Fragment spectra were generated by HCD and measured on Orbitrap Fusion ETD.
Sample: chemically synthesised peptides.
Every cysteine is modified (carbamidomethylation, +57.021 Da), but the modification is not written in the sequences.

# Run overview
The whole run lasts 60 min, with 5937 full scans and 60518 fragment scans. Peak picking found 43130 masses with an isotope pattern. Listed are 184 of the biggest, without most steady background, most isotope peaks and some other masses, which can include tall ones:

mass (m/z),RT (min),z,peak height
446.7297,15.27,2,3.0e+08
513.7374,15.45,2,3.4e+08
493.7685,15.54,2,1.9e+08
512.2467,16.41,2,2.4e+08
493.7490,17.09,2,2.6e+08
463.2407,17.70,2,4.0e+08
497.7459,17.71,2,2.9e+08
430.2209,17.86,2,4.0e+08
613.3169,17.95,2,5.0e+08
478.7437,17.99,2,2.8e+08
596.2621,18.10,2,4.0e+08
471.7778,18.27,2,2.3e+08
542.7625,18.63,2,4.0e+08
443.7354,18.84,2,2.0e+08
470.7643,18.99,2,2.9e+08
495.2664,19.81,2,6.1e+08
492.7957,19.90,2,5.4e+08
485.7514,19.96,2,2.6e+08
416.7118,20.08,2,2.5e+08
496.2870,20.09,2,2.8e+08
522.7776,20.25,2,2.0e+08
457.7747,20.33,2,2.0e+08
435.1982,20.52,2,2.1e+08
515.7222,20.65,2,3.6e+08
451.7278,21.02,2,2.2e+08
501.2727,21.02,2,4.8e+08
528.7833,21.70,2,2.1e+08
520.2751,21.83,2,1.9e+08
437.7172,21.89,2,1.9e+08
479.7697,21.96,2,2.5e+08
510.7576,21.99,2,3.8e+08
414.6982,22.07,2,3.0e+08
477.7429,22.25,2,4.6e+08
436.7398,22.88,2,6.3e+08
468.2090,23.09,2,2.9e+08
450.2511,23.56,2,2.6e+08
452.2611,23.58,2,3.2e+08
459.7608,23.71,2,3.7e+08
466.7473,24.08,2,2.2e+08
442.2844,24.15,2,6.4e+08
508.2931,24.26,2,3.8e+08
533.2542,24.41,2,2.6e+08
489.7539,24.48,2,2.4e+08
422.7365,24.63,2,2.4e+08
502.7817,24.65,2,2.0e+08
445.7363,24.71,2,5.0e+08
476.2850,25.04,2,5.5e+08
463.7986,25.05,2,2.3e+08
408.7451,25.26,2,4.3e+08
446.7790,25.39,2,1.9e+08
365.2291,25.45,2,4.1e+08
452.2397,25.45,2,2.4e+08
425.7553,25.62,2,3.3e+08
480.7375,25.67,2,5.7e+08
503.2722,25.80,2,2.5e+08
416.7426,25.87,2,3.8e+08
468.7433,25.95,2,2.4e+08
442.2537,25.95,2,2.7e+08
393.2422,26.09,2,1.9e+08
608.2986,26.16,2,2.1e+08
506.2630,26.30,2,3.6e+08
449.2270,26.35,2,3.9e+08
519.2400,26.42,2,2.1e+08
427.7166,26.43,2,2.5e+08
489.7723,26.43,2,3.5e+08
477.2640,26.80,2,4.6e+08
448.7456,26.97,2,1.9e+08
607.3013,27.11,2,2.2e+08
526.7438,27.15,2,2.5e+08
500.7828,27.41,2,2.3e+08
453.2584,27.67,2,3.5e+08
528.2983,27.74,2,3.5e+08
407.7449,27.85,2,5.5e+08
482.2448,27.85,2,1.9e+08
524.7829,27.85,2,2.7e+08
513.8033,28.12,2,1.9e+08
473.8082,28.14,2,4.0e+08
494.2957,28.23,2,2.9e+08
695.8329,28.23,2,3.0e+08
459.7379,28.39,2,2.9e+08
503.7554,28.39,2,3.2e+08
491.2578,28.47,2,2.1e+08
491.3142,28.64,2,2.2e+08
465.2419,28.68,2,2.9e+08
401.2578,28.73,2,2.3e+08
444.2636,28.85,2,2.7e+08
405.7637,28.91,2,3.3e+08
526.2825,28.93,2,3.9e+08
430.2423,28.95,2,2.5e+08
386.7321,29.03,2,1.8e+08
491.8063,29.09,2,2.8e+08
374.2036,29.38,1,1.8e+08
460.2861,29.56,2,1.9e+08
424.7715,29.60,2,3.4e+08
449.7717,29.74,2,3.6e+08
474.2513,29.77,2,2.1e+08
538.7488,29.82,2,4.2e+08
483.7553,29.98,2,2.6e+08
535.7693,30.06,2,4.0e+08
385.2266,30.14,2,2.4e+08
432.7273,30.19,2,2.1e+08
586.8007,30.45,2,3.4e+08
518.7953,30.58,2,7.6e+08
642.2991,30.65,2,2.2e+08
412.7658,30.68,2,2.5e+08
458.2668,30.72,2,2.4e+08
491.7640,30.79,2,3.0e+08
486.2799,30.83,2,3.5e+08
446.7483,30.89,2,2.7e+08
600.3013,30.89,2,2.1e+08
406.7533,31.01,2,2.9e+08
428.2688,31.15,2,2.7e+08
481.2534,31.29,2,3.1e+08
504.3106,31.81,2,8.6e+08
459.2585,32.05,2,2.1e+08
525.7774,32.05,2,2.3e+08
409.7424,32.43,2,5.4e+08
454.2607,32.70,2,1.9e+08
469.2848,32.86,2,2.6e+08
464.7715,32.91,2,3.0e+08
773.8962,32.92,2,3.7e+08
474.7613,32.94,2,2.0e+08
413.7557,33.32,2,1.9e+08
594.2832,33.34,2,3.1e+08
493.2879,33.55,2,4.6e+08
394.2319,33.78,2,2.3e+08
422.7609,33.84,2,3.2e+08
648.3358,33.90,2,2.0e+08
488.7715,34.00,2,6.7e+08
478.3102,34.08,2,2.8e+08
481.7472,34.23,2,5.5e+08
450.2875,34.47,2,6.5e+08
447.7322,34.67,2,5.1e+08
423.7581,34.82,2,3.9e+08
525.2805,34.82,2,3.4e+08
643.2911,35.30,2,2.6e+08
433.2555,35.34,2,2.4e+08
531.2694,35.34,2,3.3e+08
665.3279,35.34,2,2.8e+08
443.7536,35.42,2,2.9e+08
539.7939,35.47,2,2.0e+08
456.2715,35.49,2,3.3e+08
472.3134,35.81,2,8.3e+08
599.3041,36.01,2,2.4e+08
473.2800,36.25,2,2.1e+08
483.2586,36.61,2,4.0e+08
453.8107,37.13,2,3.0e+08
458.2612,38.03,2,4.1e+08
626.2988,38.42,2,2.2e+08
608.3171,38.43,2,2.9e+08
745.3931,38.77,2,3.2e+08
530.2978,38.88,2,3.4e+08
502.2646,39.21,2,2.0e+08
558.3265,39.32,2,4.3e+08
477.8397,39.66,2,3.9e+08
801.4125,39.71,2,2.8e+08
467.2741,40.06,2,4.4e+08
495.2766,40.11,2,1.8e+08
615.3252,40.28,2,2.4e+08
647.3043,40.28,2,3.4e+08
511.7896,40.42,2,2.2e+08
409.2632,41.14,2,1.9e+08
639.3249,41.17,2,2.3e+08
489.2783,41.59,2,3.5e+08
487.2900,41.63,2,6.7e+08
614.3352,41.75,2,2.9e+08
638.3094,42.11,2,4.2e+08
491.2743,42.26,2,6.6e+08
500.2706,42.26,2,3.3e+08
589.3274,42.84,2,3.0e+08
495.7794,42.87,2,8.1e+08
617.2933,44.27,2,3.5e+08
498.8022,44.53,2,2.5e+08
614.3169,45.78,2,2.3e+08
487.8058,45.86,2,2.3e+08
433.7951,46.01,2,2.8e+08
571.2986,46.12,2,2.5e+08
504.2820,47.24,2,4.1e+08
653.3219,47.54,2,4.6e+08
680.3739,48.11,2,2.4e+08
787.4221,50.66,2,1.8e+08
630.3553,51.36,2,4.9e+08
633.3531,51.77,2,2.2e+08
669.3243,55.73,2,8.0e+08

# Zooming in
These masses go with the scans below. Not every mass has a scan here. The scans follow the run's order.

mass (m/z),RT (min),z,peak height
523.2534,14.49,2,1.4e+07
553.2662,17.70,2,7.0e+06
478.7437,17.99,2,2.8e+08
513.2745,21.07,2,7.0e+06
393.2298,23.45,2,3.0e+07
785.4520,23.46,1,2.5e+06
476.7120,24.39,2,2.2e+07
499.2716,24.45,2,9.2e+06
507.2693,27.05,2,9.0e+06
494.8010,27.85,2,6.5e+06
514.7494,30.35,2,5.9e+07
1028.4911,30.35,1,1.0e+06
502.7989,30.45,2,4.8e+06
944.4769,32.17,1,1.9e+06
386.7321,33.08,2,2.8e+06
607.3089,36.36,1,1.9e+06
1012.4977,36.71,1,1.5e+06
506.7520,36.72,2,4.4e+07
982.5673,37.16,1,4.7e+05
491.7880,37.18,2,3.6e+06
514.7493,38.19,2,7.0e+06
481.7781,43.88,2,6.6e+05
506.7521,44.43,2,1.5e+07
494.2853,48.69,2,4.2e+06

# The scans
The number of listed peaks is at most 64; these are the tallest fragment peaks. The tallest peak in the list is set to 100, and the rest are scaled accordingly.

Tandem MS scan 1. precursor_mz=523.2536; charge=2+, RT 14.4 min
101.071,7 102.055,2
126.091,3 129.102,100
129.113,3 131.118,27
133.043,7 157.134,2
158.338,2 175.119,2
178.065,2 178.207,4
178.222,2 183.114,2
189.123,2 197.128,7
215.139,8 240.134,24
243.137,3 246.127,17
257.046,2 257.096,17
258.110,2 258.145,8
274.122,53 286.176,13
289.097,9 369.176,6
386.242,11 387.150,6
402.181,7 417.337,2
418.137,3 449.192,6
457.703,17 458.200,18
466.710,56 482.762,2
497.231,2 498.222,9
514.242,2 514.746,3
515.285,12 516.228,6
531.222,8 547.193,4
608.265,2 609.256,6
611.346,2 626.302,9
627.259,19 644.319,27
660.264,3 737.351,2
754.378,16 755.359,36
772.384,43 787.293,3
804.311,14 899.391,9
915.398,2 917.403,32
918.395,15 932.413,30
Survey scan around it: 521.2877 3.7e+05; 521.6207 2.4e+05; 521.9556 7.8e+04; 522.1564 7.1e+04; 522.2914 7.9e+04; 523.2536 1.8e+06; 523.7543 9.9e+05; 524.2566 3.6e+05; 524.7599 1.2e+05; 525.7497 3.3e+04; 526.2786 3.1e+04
Potential peptides: none found

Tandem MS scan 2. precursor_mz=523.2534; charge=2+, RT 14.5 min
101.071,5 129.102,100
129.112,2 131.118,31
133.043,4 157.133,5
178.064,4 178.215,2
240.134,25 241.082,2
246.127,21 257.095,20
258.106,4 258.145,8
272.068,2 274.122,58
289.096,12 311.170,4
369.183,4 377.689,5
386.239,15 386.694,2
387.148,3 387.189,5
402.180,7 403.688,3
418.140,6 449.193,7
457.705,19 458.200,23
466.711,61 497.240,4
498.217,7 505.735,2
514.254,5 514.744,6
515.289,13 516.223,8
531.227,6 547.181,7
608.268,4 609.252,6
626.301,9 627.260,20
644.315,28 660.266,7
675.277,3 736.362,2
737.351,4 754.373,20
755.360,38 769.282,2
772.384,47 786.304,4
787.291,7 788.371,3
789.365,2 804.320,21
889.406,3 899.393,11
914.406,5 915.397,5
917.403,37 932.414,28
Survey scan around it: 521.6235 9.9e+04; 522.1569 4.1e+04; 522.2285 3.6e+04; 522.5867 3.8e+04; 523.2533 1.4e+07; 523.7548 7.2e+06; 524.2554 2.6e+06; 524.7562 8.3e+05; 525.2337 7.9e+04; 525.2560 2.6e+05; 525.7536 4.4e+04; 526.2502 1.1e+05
Potential peptides: no confident match

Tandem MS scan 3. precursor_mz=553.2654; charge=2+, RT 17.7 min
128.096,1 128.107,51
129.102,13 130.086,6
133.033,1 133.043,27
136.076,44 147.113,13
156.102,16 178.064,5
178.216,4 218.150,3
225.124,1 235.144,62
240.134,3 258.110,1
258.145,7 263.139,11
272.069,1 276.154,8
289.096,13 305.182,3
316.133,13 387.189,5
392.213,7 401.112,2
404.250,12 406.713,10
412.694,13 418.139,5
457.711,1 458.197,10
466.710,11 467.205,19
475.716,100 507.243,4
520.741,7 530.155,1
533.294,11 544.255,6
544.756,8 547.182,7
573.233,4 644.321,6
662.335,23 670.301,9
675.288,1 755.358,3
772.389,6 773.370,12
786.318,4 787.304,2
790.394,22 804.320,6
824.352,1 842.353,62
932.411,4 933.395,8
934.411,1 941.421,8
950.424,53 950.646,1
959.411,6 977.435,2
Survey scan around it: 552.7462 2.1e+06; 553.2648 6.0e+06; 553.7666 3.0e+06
Potential peptides: {"(ac)-ICQEEKEK": "highly likely, 85%"}
Fragment assignments:
* 128.11 = a1
* 129.10 = y1-18
* 130.09 = y1-17
* 133.04 = imm(C(cam))
* 147.11 = y1
* 156.10 = b1
* 258.11 = QE internal
* 258.15 = y2-18
* 276.15 = y2
* 289.10 = CQ internal
* 316.13 = b2
* 387.19 = y6-17^2
* 404.25 = y3
* 418.14 = CQE internal
* 466.71 = y7-18^2
* 467.21 = y7-17^2
* 475.72 = y7^2
* 533.29 = y4
* 544.26 = p-18^2
* 544.76 = p-18^2 iso1
* 547.18 = CQEE internal
* 573.23 = b4
* 644.32 = y5-18
* 662.34 = y5
* 772.39 = y6-18
* 773.37 = y6-17
* 790.39 = y6
* 932.41 = y7-18
* 933.40 = y7-17
* 950.42 = y7
* 959.41 = b7

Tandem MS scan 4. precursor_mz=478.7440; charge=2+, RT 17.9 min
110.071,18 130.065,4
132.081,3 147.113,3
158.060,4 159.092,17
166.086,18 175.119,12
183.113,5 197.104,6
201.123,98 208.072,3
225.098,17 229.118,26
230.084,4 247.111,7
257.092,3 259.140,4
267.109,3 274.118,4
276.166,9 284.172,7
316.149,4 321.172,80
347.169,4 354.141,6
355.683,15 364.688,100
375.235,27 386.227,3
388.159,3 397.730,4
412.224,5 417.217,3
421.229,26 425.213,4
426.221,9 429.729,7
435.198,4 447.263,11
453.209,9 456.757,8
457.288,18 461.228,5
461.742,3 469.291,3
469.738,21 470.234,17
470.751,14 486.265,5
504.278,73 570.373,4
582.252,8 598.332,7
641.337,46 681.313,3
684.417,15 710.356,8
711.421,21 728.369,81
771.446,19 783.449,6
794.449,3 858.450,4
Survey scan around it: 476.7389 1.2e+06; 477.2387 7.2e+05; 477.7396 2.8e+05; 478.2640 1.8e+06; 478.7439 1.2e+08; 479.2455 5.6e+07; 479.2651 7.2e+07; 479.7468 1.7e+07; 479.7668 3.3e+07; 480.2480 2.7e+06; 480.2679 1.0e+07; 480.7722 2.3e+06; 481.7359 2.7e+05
Potential peptides: {"DLSHEVTR": "almost certain, 99%"}
Fragment assignments:
* 110.07 = imm(H)
* 175.12 = y1
* 197.10 = SH-28 internal
* 201.12 = a2
* 225.10 = SH internal
* 229.12 = b2
* 259.14 = y2-17
* 267.11 = HE internal
* 276.17 = y2
* 316.15 = b3
* 321.17 = y5^2
* 354.14 = SHE internal
* 355.68 = y6-18^2
* 364.69 = y6^2
* 375.24 = y3
* 412.22 = y7-18^2
* 421.23 = y7^2
* 425.21 = a4
* 435.20 = b4-18
* 453.21 = b4
* 469.74 = p-18^2
* 470.23 = p-17^2
* 486.27 = y4-18
* 504.28 = y4
* 582.25 = b5
* 641.34 = y5
* 681.31 = b6
* 710.36 = y6-18
* 728.37 = y6

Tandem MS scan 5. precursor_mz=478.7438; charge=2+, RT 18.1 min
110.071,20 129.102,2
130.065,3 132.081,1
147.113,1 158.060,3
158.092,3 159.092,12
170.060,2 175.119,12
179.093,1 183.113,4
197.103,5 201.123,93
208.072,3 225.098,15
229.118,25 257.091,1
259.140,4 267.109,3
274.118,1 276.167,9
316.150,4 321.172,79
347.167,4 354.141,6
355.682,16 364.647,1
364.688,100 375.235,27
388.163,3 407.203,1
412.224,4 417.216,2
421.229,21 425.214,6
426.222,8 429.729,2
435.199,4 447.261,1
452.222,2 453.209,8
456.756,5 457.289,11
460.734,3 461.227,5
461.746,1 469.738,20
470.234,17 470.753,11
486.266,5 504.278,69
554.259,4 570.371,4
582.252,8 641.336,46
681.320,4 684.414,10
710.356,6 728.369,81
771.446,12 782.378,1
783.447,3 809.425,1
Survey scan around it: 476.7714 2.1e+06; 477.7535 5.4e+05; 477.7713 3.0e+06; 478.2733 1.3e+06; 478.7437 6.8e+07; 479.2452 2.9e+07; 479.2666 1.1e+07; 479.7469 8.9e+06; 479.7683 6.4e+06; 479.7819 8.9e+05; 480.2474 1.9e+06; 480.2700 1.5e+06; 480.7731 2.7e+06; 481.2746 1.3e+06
Same precursor as scan 4 and at about the same time. Shared peaks include scan 4's y2, y3, y4, y5, y5^2, y6, y6^2 and y7^2.
Potential peptides: {"DLSHEVTR": "almost certain, 99%"}
Fragment assignments:
* 110.07 = imm(H)
* 158.09 = y1-17
* 175.12 = y1
* 197.10 = SH-28 internal
* 201.12 = a2
* 225.10 = SH internal
* 229.12 = b2
* 259.14 = y2-17
* 267.11 = HE internal
* 276.17 = y2
* 316.15 = b3
* 321.17 = y5^2
* 354.14 = SHE internal
* 355.68 = y6-18^2
* 364.69 = y6^2
* 375.24 = y3
* 412.22 = y7-18^2
* 421.23 = y7^2
* 425.21 = a4
* 435.20 = b4-18
* 453.21 = b4
* 469.74 = p-18^2
* 470.23 = p-17^2
* 486.27 = y4-18
* 504.28 = y4
* 554.26 = a5
* 582.25 = b5
* 641.34 = y5
* 681.32 = b6
* 710.36 = y6-18
* 728.37 = y6

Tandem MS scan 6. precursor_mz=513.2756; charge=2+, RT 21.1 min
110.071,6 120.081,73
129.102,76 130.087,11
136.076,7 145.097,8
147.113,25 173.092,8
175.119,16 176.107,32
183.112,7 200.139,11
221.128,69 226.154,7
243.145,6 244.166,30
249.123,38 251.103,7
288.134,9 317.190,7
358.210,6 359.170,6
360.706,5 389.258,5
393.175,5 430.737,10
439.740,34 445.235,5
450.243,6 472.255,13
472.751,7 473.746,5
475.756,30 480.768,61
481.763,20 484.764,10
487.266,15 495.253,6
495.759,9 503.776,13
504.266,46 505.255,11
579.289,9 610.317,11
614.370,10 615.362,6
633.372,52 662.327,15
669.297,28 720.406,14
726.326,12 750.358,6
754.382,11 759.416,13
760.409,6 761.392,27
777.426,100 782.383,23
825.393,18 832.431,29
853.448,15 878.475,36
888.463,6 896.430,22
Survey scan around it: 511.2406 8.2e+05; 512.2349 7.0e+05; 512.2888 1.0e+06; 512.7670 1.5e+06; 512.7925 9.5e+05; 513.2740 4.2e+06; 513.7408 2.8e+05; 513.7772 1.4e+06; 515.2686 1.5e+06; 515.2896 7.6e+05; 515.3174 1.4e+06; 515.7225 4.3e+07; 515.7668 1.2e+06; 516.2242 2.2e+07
Potential peptides: {"FTGSPFNKK": "almost certain, 99%"}
Fragment assignments:
* 120.08 = imm(F)
* 129.10 = y1-18
* 130.09 = y1-17
* 147.11 = y1
* 221.13 = a2
* 243.15 = NK internal
* 249.12 = b2
* 288.13 = b3-18
* 317.19 = y5^2
* 359.17 = PFN internal
* 360.71 = y6^2
* 393.18 = b4
* 430.74 = y8-18^2
* 439.74 = y8^2
* 487.27 = PFNK internal
* 504.27 = p-18^2
* 633.37 = y5
* 720.41 = y6
* 759.42 = y7-18
* 777.43 = y7
* 878.48 = y8

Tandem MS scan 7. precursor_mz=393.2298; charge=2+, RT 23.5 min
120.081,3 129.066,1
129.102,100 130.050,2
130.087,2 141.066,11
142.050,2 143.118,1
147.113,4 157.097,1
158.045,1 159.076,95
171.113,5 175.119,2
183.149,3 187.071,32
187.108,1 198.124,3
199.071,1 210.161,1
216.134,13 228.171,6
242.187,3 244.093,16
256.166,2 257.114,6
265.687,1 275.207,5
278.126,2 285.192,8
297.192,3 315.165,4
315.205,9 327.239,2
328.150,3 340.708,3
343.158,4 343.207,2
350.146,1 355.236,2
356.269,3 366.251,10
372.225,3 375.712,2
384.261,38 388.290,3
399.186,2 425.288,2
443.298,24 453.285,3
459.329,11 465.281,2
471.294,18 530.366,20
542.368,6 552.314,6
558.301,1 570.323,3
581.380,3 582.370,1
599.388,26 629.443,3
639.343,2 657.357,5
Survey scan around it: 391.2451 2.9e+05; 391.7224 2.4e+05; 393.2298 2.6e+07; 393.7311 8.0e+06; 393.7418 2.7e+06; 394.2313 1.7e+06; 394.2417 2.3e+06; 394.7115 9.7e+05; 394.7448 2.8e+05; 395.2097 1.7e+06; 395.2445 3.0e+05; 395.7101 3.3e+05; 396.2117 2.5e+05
Potential peptides: {"DAGVKVS(-h2o)K": "highly likely, 90%"}
Fragment assignments:
* 129.07 = AG internal
* 129.10 = y1-18
* 130.09 = y1-17
* 147.11 = y1
* 157.10 = GV internal
* 159.08 = a2
* 187.07 = b2
* 198.12 = y2-18
* 216.13 = y2
* 228.17 = VK internal
* 244.09 = b3
* 285.19 = GVK internal
* 297.19 = y3-18
* 315.17 = a4
* 315.21 = y3
* 327.24 = VKV internal
* 343.16 = b4
* 384.26 = GVKV internal
* 425.29 = y4-18
* 443.30 = y4
* 542.37 = y5
* 552.31 = b6-18
* 570.32 = b6
* 581.38 = y6-18
* 599.39 = y6
* 639.34 = b7

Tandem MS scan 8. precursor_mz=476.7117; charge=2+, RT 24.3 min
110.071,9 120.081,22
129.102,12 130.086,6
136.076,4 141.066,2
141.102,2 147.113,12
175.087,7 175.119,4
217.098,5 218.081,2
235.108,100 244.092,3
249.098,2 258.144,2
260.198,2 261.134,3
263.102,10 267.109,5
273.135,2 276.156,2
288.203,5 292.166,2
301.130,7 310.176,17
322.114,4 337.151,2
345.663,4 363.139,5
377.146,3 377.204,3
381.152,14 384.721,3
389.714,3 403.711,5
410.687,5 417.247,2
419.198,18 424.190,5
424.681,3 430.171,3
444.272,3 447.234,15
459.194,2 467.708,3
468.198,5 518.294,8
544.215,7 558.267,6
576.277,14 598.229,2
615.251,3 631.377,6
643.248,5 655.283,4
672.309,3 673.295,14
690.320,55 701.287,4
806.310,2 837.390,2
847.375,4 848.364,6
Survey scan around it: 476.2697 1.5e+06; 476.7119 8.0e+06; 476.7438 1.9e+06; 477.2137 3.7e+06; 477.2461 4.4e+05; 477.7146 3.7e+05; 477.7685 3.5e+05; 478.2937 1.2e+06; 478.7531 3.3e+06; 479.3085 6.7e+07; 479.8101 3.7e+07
Potential peptides: {"DFNEHYK": "almost certain, 99%"}
Fragment assignments:
* 110.07 = imm(H)
* 120.08 = imm(F)
* 129.10 = y1-18
* 130.09 = y1-17
* 136.08 = imm(Y)
* 147.11 = y1
* 235.11 = a2
* 244.09 = NE internal
* 249.10 = EH-18 internal
* 263.10 = b2
* 267.11 = EH internal
* 273.14 = HY-28 internal
* 292.17 = y2-18
* 301.13 = HY internal
* 310.18 = y2
* 337.15 = y5-17^2
* 345.66 = y5^2
* 363.14 = NEH-18 internal
* 377.15 = b3
* 381.15 = NEH internal
* 410.69 = y6-17^2
* 419.20 = y6^2
* 430.17 = EHY internal
* 447.23 = y3
* 467.71 = p-18^2
* 468.20 = p-17^2
* 544.22 = NEHY internal
* 558.27 = y4-18
* 576.28 = y4
* 615.25 = a5
* 643.25 = b5
* 672.31 = y5-18
* 673.30 = y5-17
* 690.32 = y5
* 806.31 = b6
* 837.39 = y6

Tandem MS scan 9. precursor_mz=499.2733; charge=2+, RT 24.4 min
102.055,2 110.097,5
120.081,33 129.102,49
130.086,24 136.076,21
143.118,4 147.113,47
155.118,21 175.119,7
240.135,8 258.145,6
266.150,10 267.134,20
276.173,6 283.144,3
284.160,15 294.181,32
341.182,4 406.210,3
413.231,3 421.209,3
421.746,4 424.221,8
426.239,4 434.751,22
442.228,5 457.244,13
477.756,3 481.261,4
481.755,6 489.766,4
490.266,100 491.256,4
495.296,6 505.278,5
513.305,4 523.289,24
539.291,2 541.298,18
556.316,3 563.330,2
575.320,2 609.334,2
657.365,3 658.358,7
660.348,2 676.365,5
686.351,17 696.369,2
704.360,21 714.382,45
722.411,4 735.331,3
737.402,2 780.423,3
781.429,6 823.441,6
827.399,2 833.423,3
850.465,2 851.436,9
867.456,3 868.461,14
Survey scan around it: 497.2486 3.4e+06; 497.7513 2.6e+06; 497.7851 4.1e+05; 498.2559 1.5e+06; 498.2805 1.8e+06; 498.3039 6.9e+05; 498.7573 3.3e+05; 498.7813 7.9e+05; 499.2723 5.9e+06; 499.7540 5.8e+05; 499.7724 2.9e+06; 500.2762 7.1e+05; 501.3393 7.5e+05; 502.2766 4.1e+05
Potential peptides: {"(+26)-EKGTVYFK": "highly likely, 90%"}
Fragment assignments:
* 102.06 = imm(E)
* 120.08 = imm(F)
* 129.10 = y1-18
* 130.09 = y1-17
* 136.08 = imm(Y)
* 147.11 = y1
* 240.14 = GTV-18 internal
* 258.15 = GTV internal
* 266.15 = b2-18
* 267.13 = b2-17
* 276.17 = y2-18
* 284.16 = b2
* 294.18 = y2
* 341.18 = b3
* 413.23 = y7-17^2
* 421.21 = GTVY internal
* 421.75 = y7^2
* 424.22 = b4-18
* 442.23 = b4
* 457.24 = y3
* 490.27 = p-18^2
* 513.31 = a5
* 523.29 = b5-18
* 539.29 = y4-17
* 541.30 = b5
* 556.32 = y4
* 657.37 = y5
* 676.37 = a6
* 686.35 = b6-18
* 696.37 = y6-18
* 704.36 = b6
* 714.38 = y6
* 833.42 = b7-18
* 851.44 = b7

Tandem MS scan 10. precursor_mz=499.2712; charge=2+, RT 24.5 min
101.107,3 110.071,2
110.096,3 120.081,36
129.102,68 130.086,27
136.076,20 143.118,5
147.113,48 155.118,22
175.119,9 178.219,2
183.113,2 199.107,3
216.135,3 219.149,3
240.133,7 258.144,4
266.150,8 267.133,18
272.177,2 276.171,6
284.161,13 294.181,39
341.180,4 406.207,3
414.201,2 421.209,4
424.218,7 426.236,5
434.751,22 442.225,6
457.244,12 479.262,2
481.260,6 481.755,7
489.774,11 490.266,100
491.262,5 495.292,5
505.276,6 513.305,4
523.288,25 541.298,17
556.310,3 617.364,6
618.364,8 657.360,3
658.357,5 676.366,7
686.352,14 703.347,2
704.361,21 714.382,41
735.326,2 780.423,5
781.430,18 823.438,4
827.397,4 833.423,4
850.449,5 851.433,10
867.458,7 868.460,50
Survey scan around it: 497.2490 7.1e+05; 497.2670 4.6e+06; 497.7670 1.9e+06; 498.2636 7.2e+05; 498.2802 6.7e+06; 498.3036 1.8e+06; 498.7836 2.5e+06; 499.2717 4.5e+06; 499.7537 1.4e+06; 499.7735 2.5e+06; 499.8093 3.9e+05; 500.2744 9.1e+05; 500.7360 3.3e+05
Same precursor as scan 9 and at about the same time. The peaks in common include that scan's b6, b7, y1, y2, y3, y4, y5 and y6.
Potential peptides: {"(+26)-EKGTVYFK": "highly likely, 85%"}
Fragment assignments:
* 101.11 = imm(K)
* 120.08 = imm(F)
* 129.10 = y1-18
* 130.09 = y1-17
* 136.08 = imm(Y)
* 147.11 = y1
* 240.13 = GTV-18 internal
* 258.14 = GTV internal
* 266.15 = b2-18
* 267.13 = b2-17
* 276.17 = y2-18
* 284.16 = b2
* 294.18 = y2
* 341.18 = b3
* 421.21 = GTVY internal
* 424.22 = b4-18
* 442.23 = b4
* 457.24 = y3
* 490.27 = p-18^2
* 513.31 = a5
* 523.29 = b5-18
* 541.30 = b5
* 556.31 = y4
* 657.36 = y5
* 676.37 = a6
* 686.35 = b6-18
* 704.36 = b6
* 714.38 = y6
* 823.44 = a7
* 833.42 = b7-18
* 851.43 = b7

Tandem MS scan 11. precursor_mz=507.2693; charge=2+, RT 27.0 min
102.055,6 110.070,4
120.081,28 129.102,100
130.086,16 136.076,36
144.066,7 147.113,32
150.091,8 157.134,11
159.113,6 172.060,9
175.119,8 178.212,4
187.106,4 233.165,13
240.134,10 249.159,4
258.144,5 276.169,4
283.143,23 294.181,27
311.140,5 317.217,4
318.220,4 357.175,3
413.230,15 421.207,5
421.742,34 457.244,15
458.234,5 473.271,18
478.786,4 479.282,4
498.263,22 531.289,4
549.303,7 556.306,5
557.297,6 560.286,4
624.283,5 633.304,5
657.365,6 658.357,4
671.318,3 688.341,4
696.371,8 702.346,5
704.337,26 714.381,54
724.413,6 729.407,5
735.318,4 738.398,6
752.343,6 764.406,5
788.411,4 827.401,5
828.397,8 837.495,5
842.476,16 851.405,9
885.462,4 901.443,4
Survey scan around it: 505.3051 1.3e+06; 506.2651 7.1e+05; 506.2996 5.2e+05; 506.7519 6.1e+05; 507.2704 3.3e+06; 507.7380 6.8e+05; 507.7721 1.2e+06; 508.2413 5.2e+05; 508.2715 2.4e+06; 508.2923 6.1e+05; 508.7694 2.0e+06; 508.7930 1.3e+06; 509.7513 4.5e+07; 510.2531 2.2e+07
Compared with scan 9, this peptide measures about 15.99 Da heavier. The peaks in common include that scan's y1, y2, y3, y5, y6 and y7^2. Moved by the same mass: that scan's b3 to 357.18, b5 to 557.30.
Potential peptides: {"(ac)-EKGTVYFK": "highly likely, 90%"}
Fragment assignments:
* 102.06 = imm(E)
* 120.08 = imm(F)
* 129.10 = y1-18
* 130.09 = y1-17
* 136.08 = imm(Y)
* 144.07 = a1
* 147.11 = y1
* 172.06 = b1
* 240.13 = GTV-18 internal
* 258.14 = GTV internal
* 276.17 = y2-18
* 283.14 = YF-28 internal
* 294.18 = y2
* 311.14 = YF internal
* 357.18 = b3
* 413.23 = y7-17^2
* 421.21 = GTVY internal
* 421.74 = y7^2
* 457.24 = y3
* 498.26 = p-18^2
* 557.30 = b5
* 657.37 = y5
* 696.37 = y6-18
* 702.35 = b6-18
* 714.38 = y6
* 842.48 = y7

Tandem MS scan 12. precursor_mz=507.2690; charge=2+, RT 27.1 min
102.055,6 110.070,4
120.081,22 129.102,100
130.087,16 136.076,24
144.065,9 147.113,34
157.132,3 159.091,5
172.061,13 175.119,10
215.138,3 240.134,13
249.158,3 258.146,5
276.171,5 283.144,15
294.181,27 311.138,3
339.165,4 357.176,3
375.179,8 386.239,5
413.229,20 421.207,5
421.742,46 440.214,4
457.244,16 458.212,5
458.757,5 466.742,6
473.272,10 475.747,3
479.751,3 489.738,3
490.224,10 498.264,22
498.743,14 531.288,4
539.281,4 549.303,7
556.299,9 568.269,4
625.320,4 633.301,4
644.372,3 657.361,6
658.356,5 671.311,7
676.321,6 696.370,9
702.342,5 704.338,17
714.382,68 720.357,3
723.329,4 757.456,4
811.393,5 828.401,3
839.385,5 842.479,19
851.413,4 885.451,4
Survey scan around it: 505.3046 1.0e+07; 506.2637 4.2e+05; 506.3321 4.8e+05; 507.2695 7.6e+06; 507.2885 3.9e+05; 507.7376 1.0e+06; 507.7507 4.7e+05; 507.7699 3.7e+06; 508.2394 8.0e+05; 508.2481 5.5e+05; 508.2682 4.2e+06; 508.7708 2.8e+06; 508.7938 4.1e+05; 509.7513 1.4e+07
The same precursor as scan 11 and at about the same time. Shared peaks include scan 11's b3, y1, y2, y3, y5, y6, y7 and y7^2.
Potential peptides: {"(ac)-EKGTVYFK": "highly likely, 90%"}
Fragment assignments:
* 102.06 = imm(E)
* 120.08 = imm(F)
* 129.10 = y1-18
* 130.09 = y1-17
* 136.08 = imm(Y)
* 144.07 = a1
* 147.11 = y1
* 172.06 = b1
* 240.13 = GTV-18 internal
* 258.15 = GTV internal
* 276.17 = y2-18
* 283.14 = YF-28 internal
* 294.18 = y2
* 311.14 = YF internal
* 339.17 = b3-18
* 357.18 = b3
* 386.24 = KGTV internal
* 413.23 = y7-17^2
* 421.21 = GTVY internal
* 421.74 = y7^2
* 440.21 = b4-18
* 457.24 = y3
* 498.26 = p-18^2
* 539.28 = b5-18
* 657.36 = y5
* 696.37 = y6-18
* 702.34 = b6-18
* 714.38 = y6
* 720.36 = b6
* 842.48 = y7

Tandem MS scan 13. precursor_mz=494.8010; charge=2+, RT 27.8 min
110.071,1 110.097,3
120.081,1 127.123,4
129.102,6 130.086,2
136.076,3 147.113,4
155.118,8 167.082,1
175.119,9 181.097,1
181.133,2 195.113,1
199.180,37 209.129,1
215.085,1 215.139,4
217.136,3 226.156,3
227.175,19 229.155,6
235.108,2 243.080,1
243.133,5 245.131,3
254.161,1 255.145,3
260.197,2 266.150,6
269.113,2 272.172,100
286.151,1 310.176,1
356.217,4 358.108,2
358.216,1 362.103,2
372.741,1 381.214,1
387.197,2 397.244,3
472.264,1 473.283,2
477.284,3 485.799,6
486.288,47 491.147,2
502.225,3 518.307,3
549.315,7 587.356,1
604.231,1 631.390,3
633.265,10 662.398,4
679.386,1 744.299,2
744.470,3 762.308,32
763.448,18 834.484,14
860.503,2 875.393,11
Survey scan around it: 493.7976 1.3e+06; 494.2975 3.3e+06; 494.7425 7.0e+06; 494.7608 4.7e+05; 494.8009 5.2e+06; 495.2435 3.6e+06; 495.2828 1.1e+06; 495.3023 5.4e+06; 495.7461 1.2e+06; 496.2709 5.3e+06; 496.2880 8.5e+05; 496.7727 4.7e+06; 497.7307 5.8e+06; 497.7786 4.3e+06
Potential peptides: {"(+26)-KATIFVQR": "highly likely, 85%"}
Fragment assignments:
* 120.08 = imm(F)
* 127.12 = a1
* 155.12 = b1
* 175.12 = y1
* 209.13 = b2-17
* 226.16 = b2
* 286.15 = y2-17
* 310.18 = b3-17
* 485.80 = p-18^2
* 486.29 = p-17^2
* 549.32 = y4
* 587.36 = b5
* 662.40 = y5
* 763.45 = y6
* 834.48 = y7

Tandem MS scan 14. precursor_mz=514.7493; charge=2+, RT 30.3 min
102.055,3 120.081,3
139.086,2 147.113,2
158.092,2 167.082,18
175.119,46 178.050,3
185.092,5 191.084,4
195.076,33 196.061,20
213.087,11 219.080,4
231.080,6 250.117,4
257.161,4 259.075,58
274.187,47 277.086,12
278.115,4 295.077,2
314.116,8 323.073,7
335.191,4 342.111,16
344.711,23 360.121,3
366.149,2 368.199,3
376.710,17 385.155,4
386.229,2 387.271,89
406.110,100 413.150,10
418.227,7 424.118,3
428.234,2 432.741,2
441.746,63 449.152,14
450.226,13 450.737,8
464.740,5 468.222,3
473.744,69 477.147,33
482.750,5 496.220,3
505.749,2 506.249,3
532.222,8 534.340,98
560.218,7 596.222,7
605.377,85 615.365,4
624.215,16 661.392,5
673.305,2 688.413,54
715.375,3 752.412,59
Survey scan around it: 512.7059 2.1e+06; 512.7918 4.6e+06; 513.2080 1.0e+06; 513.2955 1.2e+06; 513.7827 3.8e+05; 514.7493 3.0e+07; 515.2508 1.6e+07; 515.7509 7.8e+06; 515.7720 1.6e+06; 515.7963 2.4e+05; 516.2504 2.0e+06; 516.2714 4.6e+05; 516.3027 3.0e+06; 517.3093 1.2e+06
Potential peptides: {"EM(ox)M(ox)AFLVR": "almost certain, 99%"}
Fragment assignments:
* 102.06 = a1
* 120.08 = imm(F)
* 158.09 = y1-17
* 175.12 = y1
* 191.08 = M(ox)A-28 internal
* 213.09 = b2-64
* 219.08 = M(ox)A internal
* 257.16 = y2-17
* 259.08 = b2-18
* 274.19 = y2
* 277.09 = b2
* 295.08 = M(ox)M(ox) internal
* 344.71 = y6-64^2
* 360.12 = b3-64
* 366.15 = M(ox)AF internal
* 368.20 = y6-17^2
* 376.71 = y6^2
* 387.27 = y3
* 406.11 = b3-18
* 418.23 = y7-64^2
* 424.12 = b3
* 450.23 = y7^2
* 477.15 = b4-18
* 482.75 = p-64^2
* 534.34 = y4
* 605.38 = y5
* 624.22 = b5-18
* 688.41 = y6-64
* 752.41 = y6

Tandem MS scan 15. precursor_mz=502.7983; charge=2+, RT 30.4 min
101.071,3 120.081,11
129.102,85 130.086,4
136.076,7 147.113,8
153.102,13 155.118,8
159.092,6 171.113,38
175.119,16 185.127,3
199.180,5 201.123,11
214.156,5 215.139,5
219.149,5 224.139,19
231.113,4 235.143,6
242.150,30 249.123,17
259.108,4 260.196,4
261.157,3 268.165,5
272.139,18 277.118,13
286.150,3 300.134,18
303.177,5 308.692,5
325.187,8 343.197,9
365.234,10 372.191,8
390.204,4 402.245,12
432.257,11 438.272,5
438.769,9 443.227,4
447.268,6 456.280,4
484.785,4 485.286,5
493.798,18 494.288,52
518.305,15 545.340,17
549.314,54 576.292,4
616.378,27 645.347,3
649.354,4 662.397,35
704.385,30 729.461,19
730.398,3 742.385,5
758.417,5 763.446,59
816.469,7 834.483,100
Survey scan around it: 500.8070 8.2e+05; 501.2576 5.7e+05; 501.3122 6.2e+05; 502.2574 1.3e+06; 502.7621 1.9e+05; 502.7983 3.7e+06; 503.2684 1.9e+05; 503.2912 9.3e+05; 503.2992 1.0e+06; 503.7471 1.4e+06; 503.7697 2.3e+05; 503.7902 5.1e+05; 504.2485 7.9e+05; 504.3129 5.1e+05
Against scan 13, the neutral mass is about 15.99 Da heavier. Recurring here: that scan's y1, y4, y5, y6 and y7. Shifted by that mass: that scan's b1 to 171.11, b2 to 242.15.
Potential peptides: {"(ac)-KATIFVQR": "highly likely, 90%"}
Fragment assignments:
* 101.07 = imm(Q)
* 120.08 = imm(F)
* 171.11 = b1
* 175.12 = y1
* 214.16 = a2
* 215.14 = TI internal
* 224.14 = b2-18
* 242.15 = b2
* 286.15 = y2-17
* 303.18 = y2
* 325.19 = b3-18
* 343.20 = b3
* 402.25 = y3
* 438.27 = b4-18
* 456.28 = b4
* 493.80 = p-18^2
* 494.29 = p-17^2
* 549.31 = y4
* 662.40 = y5
* 763.45 = y6
* 816.47 = y7-18
* 834.48 = y7

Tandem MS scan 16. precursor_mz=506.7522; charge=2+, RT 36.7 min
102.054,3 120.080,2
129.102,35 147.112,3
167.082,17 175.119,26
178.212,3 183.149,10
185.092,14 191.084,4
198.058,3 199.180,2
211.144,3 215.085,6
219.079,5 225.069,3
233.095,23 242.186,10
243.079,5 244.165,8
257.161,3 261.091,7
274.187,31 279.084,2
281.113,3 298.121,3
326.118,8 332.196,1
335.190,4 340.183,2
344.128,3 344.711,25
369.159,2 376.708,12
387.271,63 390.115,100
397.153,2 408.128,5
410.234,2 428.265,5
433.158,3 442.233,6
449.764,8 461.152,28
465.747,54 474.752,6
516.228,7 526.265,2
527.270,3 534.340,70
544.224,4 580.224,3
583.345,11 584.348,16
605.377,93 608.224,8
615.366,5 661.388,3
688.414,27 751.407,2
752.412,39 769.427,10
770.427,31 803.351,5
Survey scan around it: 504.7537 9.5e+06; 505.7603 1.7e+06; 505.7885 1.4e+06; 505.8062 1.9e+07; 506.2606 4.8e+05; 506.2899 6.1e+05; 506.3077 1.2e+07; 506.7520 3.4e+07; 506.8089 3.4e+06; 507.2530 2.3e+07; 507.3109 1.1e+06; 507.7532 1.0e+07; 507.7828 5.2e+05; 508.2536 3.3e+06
Compared with scan 14, the neutral mass is about 15.99 Da lighter. Shared peaks include that scan's y1, y2, y3, y4, y5, y6 and y6^2. Moved by the same mass, divided by the ion's charge: scan 14's b2 to 261.09, b3 to 408.13, y7^2 to 442.23.
Potential peptides: {"EMM(ox)AFLVR": "almost certain, 99%"}
Fragment assignments:
* 102.05 = a1
* 120.08 = imm(F)
* 175.12 = y1
* 191.08 = M(ox)A-28 internal
* 219.08 = M(ox)A internal
* 233.10 = a2
* 243.08 = b2-18
* 257.16 = y2-17
* 261.09 = b2
* 274.19 = y2
* 279.08 = MM(ox) internal
* 332.20 = AFL internal
* 344.13 = b3-64
* 344.71 = y6-64^2
* 376.71 = y6^2
* 387.27 = y3
* 390.12 = b3-18
* 408.13 = b3
* 410.23 = y7-64^2
* 442.23 = y7^2
* 461.15 = b4-18
* 474.75 = p-64^2
* 534.34 = y4
* 605.38 = y5
* 608.22 = b5-18
* 688.41 = y6-64
* 752.41 = y6

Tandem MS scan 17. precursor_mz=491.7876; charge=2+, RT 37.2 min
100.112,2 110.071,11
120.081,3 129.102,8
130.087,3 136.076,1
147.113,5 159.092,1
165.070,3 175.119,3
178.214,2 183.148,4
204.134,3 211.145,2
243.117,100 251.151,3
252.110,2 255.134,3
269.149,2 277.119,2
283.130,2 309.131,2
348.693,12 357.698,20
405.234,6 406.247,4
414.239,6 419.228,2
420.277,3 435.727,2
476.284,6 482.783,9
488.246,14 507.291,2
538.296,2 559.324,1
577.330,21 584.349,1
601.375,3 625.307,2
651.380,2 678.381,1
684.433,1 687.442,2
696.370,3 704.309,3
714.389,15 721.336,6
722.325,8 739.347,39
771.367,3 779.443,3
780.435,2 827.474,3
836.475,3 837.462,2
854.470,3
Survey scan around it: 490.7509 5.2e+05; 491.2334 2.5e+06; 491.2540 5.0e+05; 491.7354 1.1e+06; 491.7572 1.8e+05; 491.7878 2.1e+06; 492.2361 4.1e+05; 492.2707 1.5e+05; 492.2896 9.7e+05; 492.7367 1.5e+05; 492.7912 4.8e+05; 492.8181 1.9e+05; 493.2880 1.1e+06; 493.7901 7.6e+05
Potential peptides: {"(ac)-LLHTTLSR": "highly likely, 85%"}
Fragment assignments:
* 110.07 = imm(H)
* 175.12 = y1
* 348.69 = y6-18^2
* 357.70 = y6^2
* 405.23 = y7-18^2
* 406.25 = b3
* 414.24 = y7^2
* 476.28 = y4
* 482.78 = p-18^2
* 507.29 = b4
* 559.32 = y5-18
* 577.33 = y5
* 714.39 = y6
* 827.47 = y7

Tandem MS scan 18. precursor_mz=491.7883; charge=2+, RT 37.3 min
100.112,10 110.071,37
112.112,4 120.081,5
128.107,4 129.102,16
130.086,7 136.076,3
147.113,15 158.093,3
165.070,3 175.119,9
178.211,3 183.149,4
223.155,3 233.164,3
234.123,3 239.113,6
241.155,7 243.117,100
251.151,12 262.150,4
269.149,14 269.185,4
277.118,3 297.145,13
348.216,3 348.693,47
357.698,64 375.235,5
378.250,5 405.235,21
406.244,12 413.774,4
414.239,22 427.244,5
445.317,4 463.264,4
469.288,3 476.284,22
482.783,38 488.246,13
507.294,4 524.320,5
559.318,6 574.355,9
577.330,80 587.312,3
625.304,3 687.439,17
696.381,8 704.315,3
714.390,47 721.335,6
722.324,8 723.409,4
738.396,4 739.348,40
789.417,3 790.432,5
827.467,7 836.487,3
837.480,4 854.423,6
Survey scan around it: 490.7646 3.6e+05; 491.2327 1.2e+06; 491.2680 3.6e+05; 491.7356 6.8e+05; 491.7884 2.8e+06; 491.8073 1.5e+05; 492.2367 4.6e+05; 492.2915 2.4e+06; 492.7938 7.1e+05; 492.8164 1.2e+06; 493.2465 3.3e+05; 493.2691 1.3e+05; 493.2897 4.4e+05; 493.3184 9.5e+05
The same precursor as scan 17 and at about the same time. Shared peaks include scan 17's b4, y1, y4, y5, y6, y6^2, y7 and y7^2.
Potential peptides: {"(ac)-LLHTTLSR": "highly likely, 85%"}
Fragment assignments:
* 110.07 = imm(H)
* 128.11 = a1
* 158.09 = y1-17
* 175.12 = y1
* 223.16 = LH-28 internal
* 239.11 = HT internal
* 251.15 = LH internal
* 262.15 = y2
* 269.19 = b2
* 348.69 = y6-18^2
* 357.70 = y6^2
* 375.24 = y3
* 378.25 = a3
* 405.24 = y7-18^2
* 406.24 = b3
* 414.24 = y7^2
* 476.28 = y4
* 482.78 = p-18^2
* 507.29 = b4
* 559.32 = y5-18
* 577.33 = y5
* 696.38 = y6-18
* 714.39 = y6
* 827.47 = y7

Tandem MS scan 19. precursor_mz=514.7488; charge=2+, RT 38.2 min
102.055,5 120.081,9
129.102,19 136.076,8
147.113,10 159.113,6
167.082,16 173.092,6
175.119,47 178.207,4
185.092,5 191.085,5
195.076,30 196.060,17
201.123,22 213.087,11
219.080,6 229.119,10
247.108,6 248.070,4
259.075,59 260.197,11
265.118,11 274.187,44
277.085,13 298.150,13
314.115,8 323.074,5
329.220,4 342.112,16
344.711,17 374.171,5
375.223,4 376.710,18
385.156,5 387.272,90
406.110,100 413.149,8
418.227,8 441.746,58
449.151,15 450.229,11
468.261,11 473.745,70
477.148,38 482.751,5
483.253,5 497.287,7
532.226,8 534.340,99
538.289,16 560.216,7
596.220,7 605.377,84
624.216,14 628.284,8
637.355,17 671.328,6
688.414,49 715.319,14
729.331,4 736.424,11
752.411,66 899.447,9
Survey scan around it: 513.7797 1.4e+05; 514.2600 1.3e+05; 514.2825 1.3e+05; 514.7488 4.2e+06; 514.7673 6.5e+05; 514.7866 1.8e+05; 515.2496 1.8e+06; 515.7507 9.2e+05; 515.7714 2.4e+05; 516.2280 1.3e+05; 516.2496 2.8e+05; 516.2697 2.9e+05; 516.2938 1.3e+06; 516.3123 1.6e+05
The same precursor as scan 14, but 8 min later. Shared peaks include that scan's y1, y2, y3, y4, y5, y6, y6^2 and y7^2.
Potential peptides: {"EM(ox)M(ox)AFLVR": "almost certain, 99%"}
Fragment assignments:
* 102.06 = a1
* 120.08 = imm(F)
* 175.12 = y1
* 191.09 = M(ox)A-28 internal
* 213.09 = b2-64
* 219.08 = M(ox)A internal
* 259.08 = b2-18
* 274.19 = y2
* 277.09 = b2
* 344.71 = y6-64^2
* 376.71 = y6^2
* 387.27 = y3
* 406.11 = b3-18
* 418.23 = y7-64^2
* 450.23 = y7^2
* 477.15 = b4-18
* 482.75 = p-64^2
* 483.25 = p-64^2 iso1
* 534.34 = y4
* 605.38 = y5
* 624.22 = b5-18
* 688.41 = y6-64
* 752.41 = y6
* 899.45 = y7

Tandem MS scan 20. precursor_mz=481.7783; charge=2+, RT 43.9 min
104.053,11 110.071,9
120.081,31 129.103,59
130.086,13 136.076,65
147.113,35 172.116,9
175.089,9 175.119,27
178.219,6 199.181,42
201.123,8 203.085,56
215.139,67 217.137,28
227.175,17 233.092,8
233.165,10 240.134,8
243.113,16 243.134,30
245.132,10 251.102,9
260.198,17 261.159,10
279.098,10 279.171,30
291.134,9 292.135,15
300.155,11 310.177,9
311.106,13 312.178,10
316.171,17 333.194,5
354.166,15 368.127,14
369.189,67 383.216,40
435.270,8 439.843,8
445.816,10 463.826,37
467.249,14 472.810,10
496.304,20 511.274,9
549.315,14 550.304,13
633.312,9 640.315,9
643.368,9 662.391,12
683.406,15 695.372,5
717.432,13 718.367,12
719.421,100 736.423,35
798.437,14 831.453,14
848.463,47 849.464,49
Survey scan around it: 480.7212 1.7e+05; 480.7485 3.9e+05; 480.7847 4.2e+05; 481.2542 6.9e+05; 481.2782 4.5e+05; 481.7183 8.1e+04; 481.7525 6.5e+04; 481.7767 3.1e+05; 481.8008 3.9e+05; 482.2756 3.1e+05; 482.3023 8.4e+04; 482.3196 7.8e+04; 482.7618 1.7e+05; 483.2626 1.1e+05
Potential peptides: {"IEGLNFIR picked at isotope +1": "almost certain, 99%"}
Fragment assignments:
* 120.08 = imm(F)
* 175.12 = y1
* 215.14 = a2
* 243.13 = b2
* 300.16 = b3
* 435.27 = y3
* 549.32 = y4
* 719.42 = y6
* 848.46 = y7
* 849.46 = y7 iso1

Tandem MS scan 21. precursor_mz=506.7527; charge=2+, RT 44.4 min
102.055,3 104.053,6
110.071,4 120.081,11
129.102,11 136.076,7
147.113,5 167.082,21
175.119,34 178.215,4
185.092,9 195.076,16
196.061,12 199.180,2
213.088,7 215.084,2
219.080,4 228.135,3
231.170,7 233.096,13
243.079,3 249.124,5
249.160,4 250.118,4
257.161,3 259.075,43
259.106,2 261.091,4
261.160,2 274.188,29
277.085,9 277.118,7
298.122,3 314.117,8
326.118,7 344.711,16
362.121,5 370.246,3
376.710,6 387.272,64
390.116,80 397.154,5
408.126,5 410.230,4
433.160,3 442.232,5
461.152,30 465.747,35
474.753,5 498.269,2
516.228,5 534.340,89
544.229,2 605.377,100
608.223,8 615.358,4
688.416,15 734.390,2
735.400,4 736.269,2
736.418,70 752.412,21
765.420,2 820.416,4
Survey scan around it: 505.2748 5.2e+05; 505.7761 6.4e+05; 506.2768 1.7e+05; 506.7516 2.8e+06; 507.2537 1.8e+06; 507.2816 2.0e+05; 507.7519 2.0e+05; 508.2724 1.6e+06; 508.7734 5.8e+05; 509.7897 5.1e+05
The same precursor as scan 16, but 8 min later. Recurring here: scan 16's y1, y2, y3, y4, y5, y6, y6^2 and y7^2.
Potential peptides: {"EMM(ox)AFLVR": "about even, 55%", "EM(ox)MAFLVR": "about even, 40%"}
Localization is not certain.
Fragment assignments under the best match:
* 102.06 = a1
* 104.05 = imm(M)
* 120.08 = imm(F)
* 175.12 = y1
* 219.08 = M(ox)A internal
* 233.10 = a2
* 243.08 = b2-18
* 257.16 = y2-17
* 261.09 = b2
* 261.16 = FL internal
* 274.19 = y2
* 344.71 = y6-64^2
* 370.25 = y3-17
* 376.71 = y6^2
* 387.27 = y3
* 390.12 = b3-18
* 408.13 = b3
* 410.23 = y7-64^2
* 442.23 = y7^2
* 461.15 = b4-18
* 474.75 = p-64^2
* 534.34 = y4
* 605.38 = y5
* 608.22 = b5-18
* 688.42 = y6-64
* 752.41 = y6

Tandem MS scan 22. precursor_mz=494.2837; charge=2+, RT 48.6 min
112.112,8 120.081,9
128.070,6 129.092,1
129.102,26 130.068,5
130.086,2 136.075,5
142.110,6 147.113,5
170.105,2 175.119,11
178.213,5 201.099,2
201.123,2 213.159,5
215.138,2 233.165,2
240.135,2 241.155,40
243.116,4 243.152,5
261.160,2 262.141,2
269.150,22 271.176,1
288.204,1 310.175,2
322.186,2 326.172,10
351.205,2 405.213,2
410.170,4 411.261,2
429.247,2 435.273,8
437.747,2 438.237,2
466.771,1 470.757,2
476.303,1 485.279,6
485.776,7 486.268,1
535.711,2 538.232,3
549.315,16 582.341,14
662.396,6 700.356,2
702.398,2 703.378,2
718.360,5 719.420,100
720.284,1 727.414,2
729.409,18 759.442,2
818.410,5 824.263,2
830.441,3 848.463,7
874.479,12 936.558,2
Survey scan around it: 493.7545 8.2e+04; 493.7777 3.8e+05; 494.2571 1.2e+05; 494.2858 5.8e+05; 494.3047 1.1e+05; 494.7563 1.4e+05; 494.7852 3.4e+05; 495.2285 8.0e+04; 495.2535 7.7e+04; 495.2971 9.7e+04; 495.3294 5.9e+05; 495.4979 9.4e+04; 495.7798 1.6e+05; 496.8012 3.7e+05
Potential peptides: {"(+26)-IEGLNFIR": "more likely than not, 80%"}
Fragment assignments:
* 112.11 = a1
* 120.08 = imm(F)
* 175.12 = y1
* 233.17 = FI-28 internal
* 241.16 = a2
* 261.16 = FI internal
* 269.15 = b2
* 271.18 = y2-17
* 288.20 = y2
* 326.17 = b3
* 435.27 = y3
* 485.28 = p-18^2
* 485.78 = p-17^2
* 549.32 = y4
* 662.40 = y5
* 702.40 = y6-17
* 719.42 = y6
* 848.46 = y7

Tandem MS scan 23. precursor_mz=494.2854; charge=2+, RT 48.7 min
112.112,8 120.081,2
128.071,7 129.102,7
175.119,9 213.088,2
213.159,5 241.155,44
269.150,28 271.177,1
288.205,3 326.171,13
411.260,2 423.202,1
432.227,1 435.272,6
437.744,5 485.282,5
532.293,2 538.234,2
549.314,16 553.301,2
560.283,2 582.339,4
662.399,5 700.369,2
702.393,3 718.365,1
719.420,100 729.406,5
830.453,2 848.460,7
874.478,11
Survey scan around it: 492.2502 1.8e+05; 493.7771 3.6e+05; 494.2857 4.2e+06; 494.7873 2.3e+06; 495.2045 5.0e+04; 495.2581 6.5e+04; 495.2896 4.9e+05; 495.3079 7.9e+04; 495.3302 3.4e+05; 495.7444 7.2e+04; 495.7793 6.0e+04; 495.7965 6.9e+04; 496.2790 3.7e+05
Potential peptides: {"(+26)-IEGLNFIR": "highly likely, 85%"}
Fragment assignments:
* 112.11 = a1
* 120.08 = imm(F)
* 175.12 = y1
* 241.16 = a2
* 269.15 = b2
* 271.18 = y2-17
* 288.21 = y2
* 326.17 = b3
* 432.23 = GLNF internal
* 435.27 = y3
* 485.28 = p-18^2
* 532.29 = y4-17
* 549.31 = y4
* 553.30 = b5
* 662.40 = y5
* 700.37 = b6
* 702.39 = y6-17
* 719.42 = y6
* 830.45 = y7-18
* 848.46 = y7

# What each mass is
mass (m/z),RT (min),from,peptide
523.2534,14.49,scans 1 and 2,unlabelled
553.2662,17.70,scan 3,(ac)-ICQEEKEK
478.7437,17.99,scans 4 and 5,DLSHEVTR
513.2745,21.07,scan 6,FTGSPFNKK
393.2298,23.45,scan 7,DAGVKVS(-h2o)K
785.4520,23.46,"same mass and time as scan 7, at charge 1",DAGVKVS(-h2o)K
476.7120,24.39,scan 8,DFNEHYK
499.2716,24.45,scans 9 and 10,(+26)-EKGTVYFK
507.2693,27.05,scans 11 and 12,(ac)-EKGTVYFK
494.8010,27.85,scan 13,(+26)-KATIFVQR
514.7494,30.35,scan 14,EM(ox)M(ox)AFLVR
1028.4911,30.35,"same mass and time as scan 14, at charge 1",EM(ox)M(ox)AFLVR
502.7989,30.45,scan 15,(ac)-KATIFVQR
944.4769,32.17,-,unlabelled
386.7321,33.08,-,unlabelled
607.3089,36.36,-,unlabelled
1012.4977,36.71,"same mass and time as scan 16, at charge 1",EMM(ox)AFLVR
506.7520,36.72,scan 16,EMM(ox)AFLVR
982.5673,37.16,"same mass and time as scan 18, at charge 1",(ac)-LLHTTLSR
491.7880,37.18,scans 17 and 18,(ac)-LLHTTLSR
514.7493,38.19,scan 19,EM(ox)M(ox)AFLVR
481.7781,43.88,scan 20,IEGLNFIR picked at isotope +1
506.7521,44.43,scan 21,EMM(ox)AFLVR (site uncertain)
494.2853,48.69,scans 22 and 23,(+26)-IEGLNFIR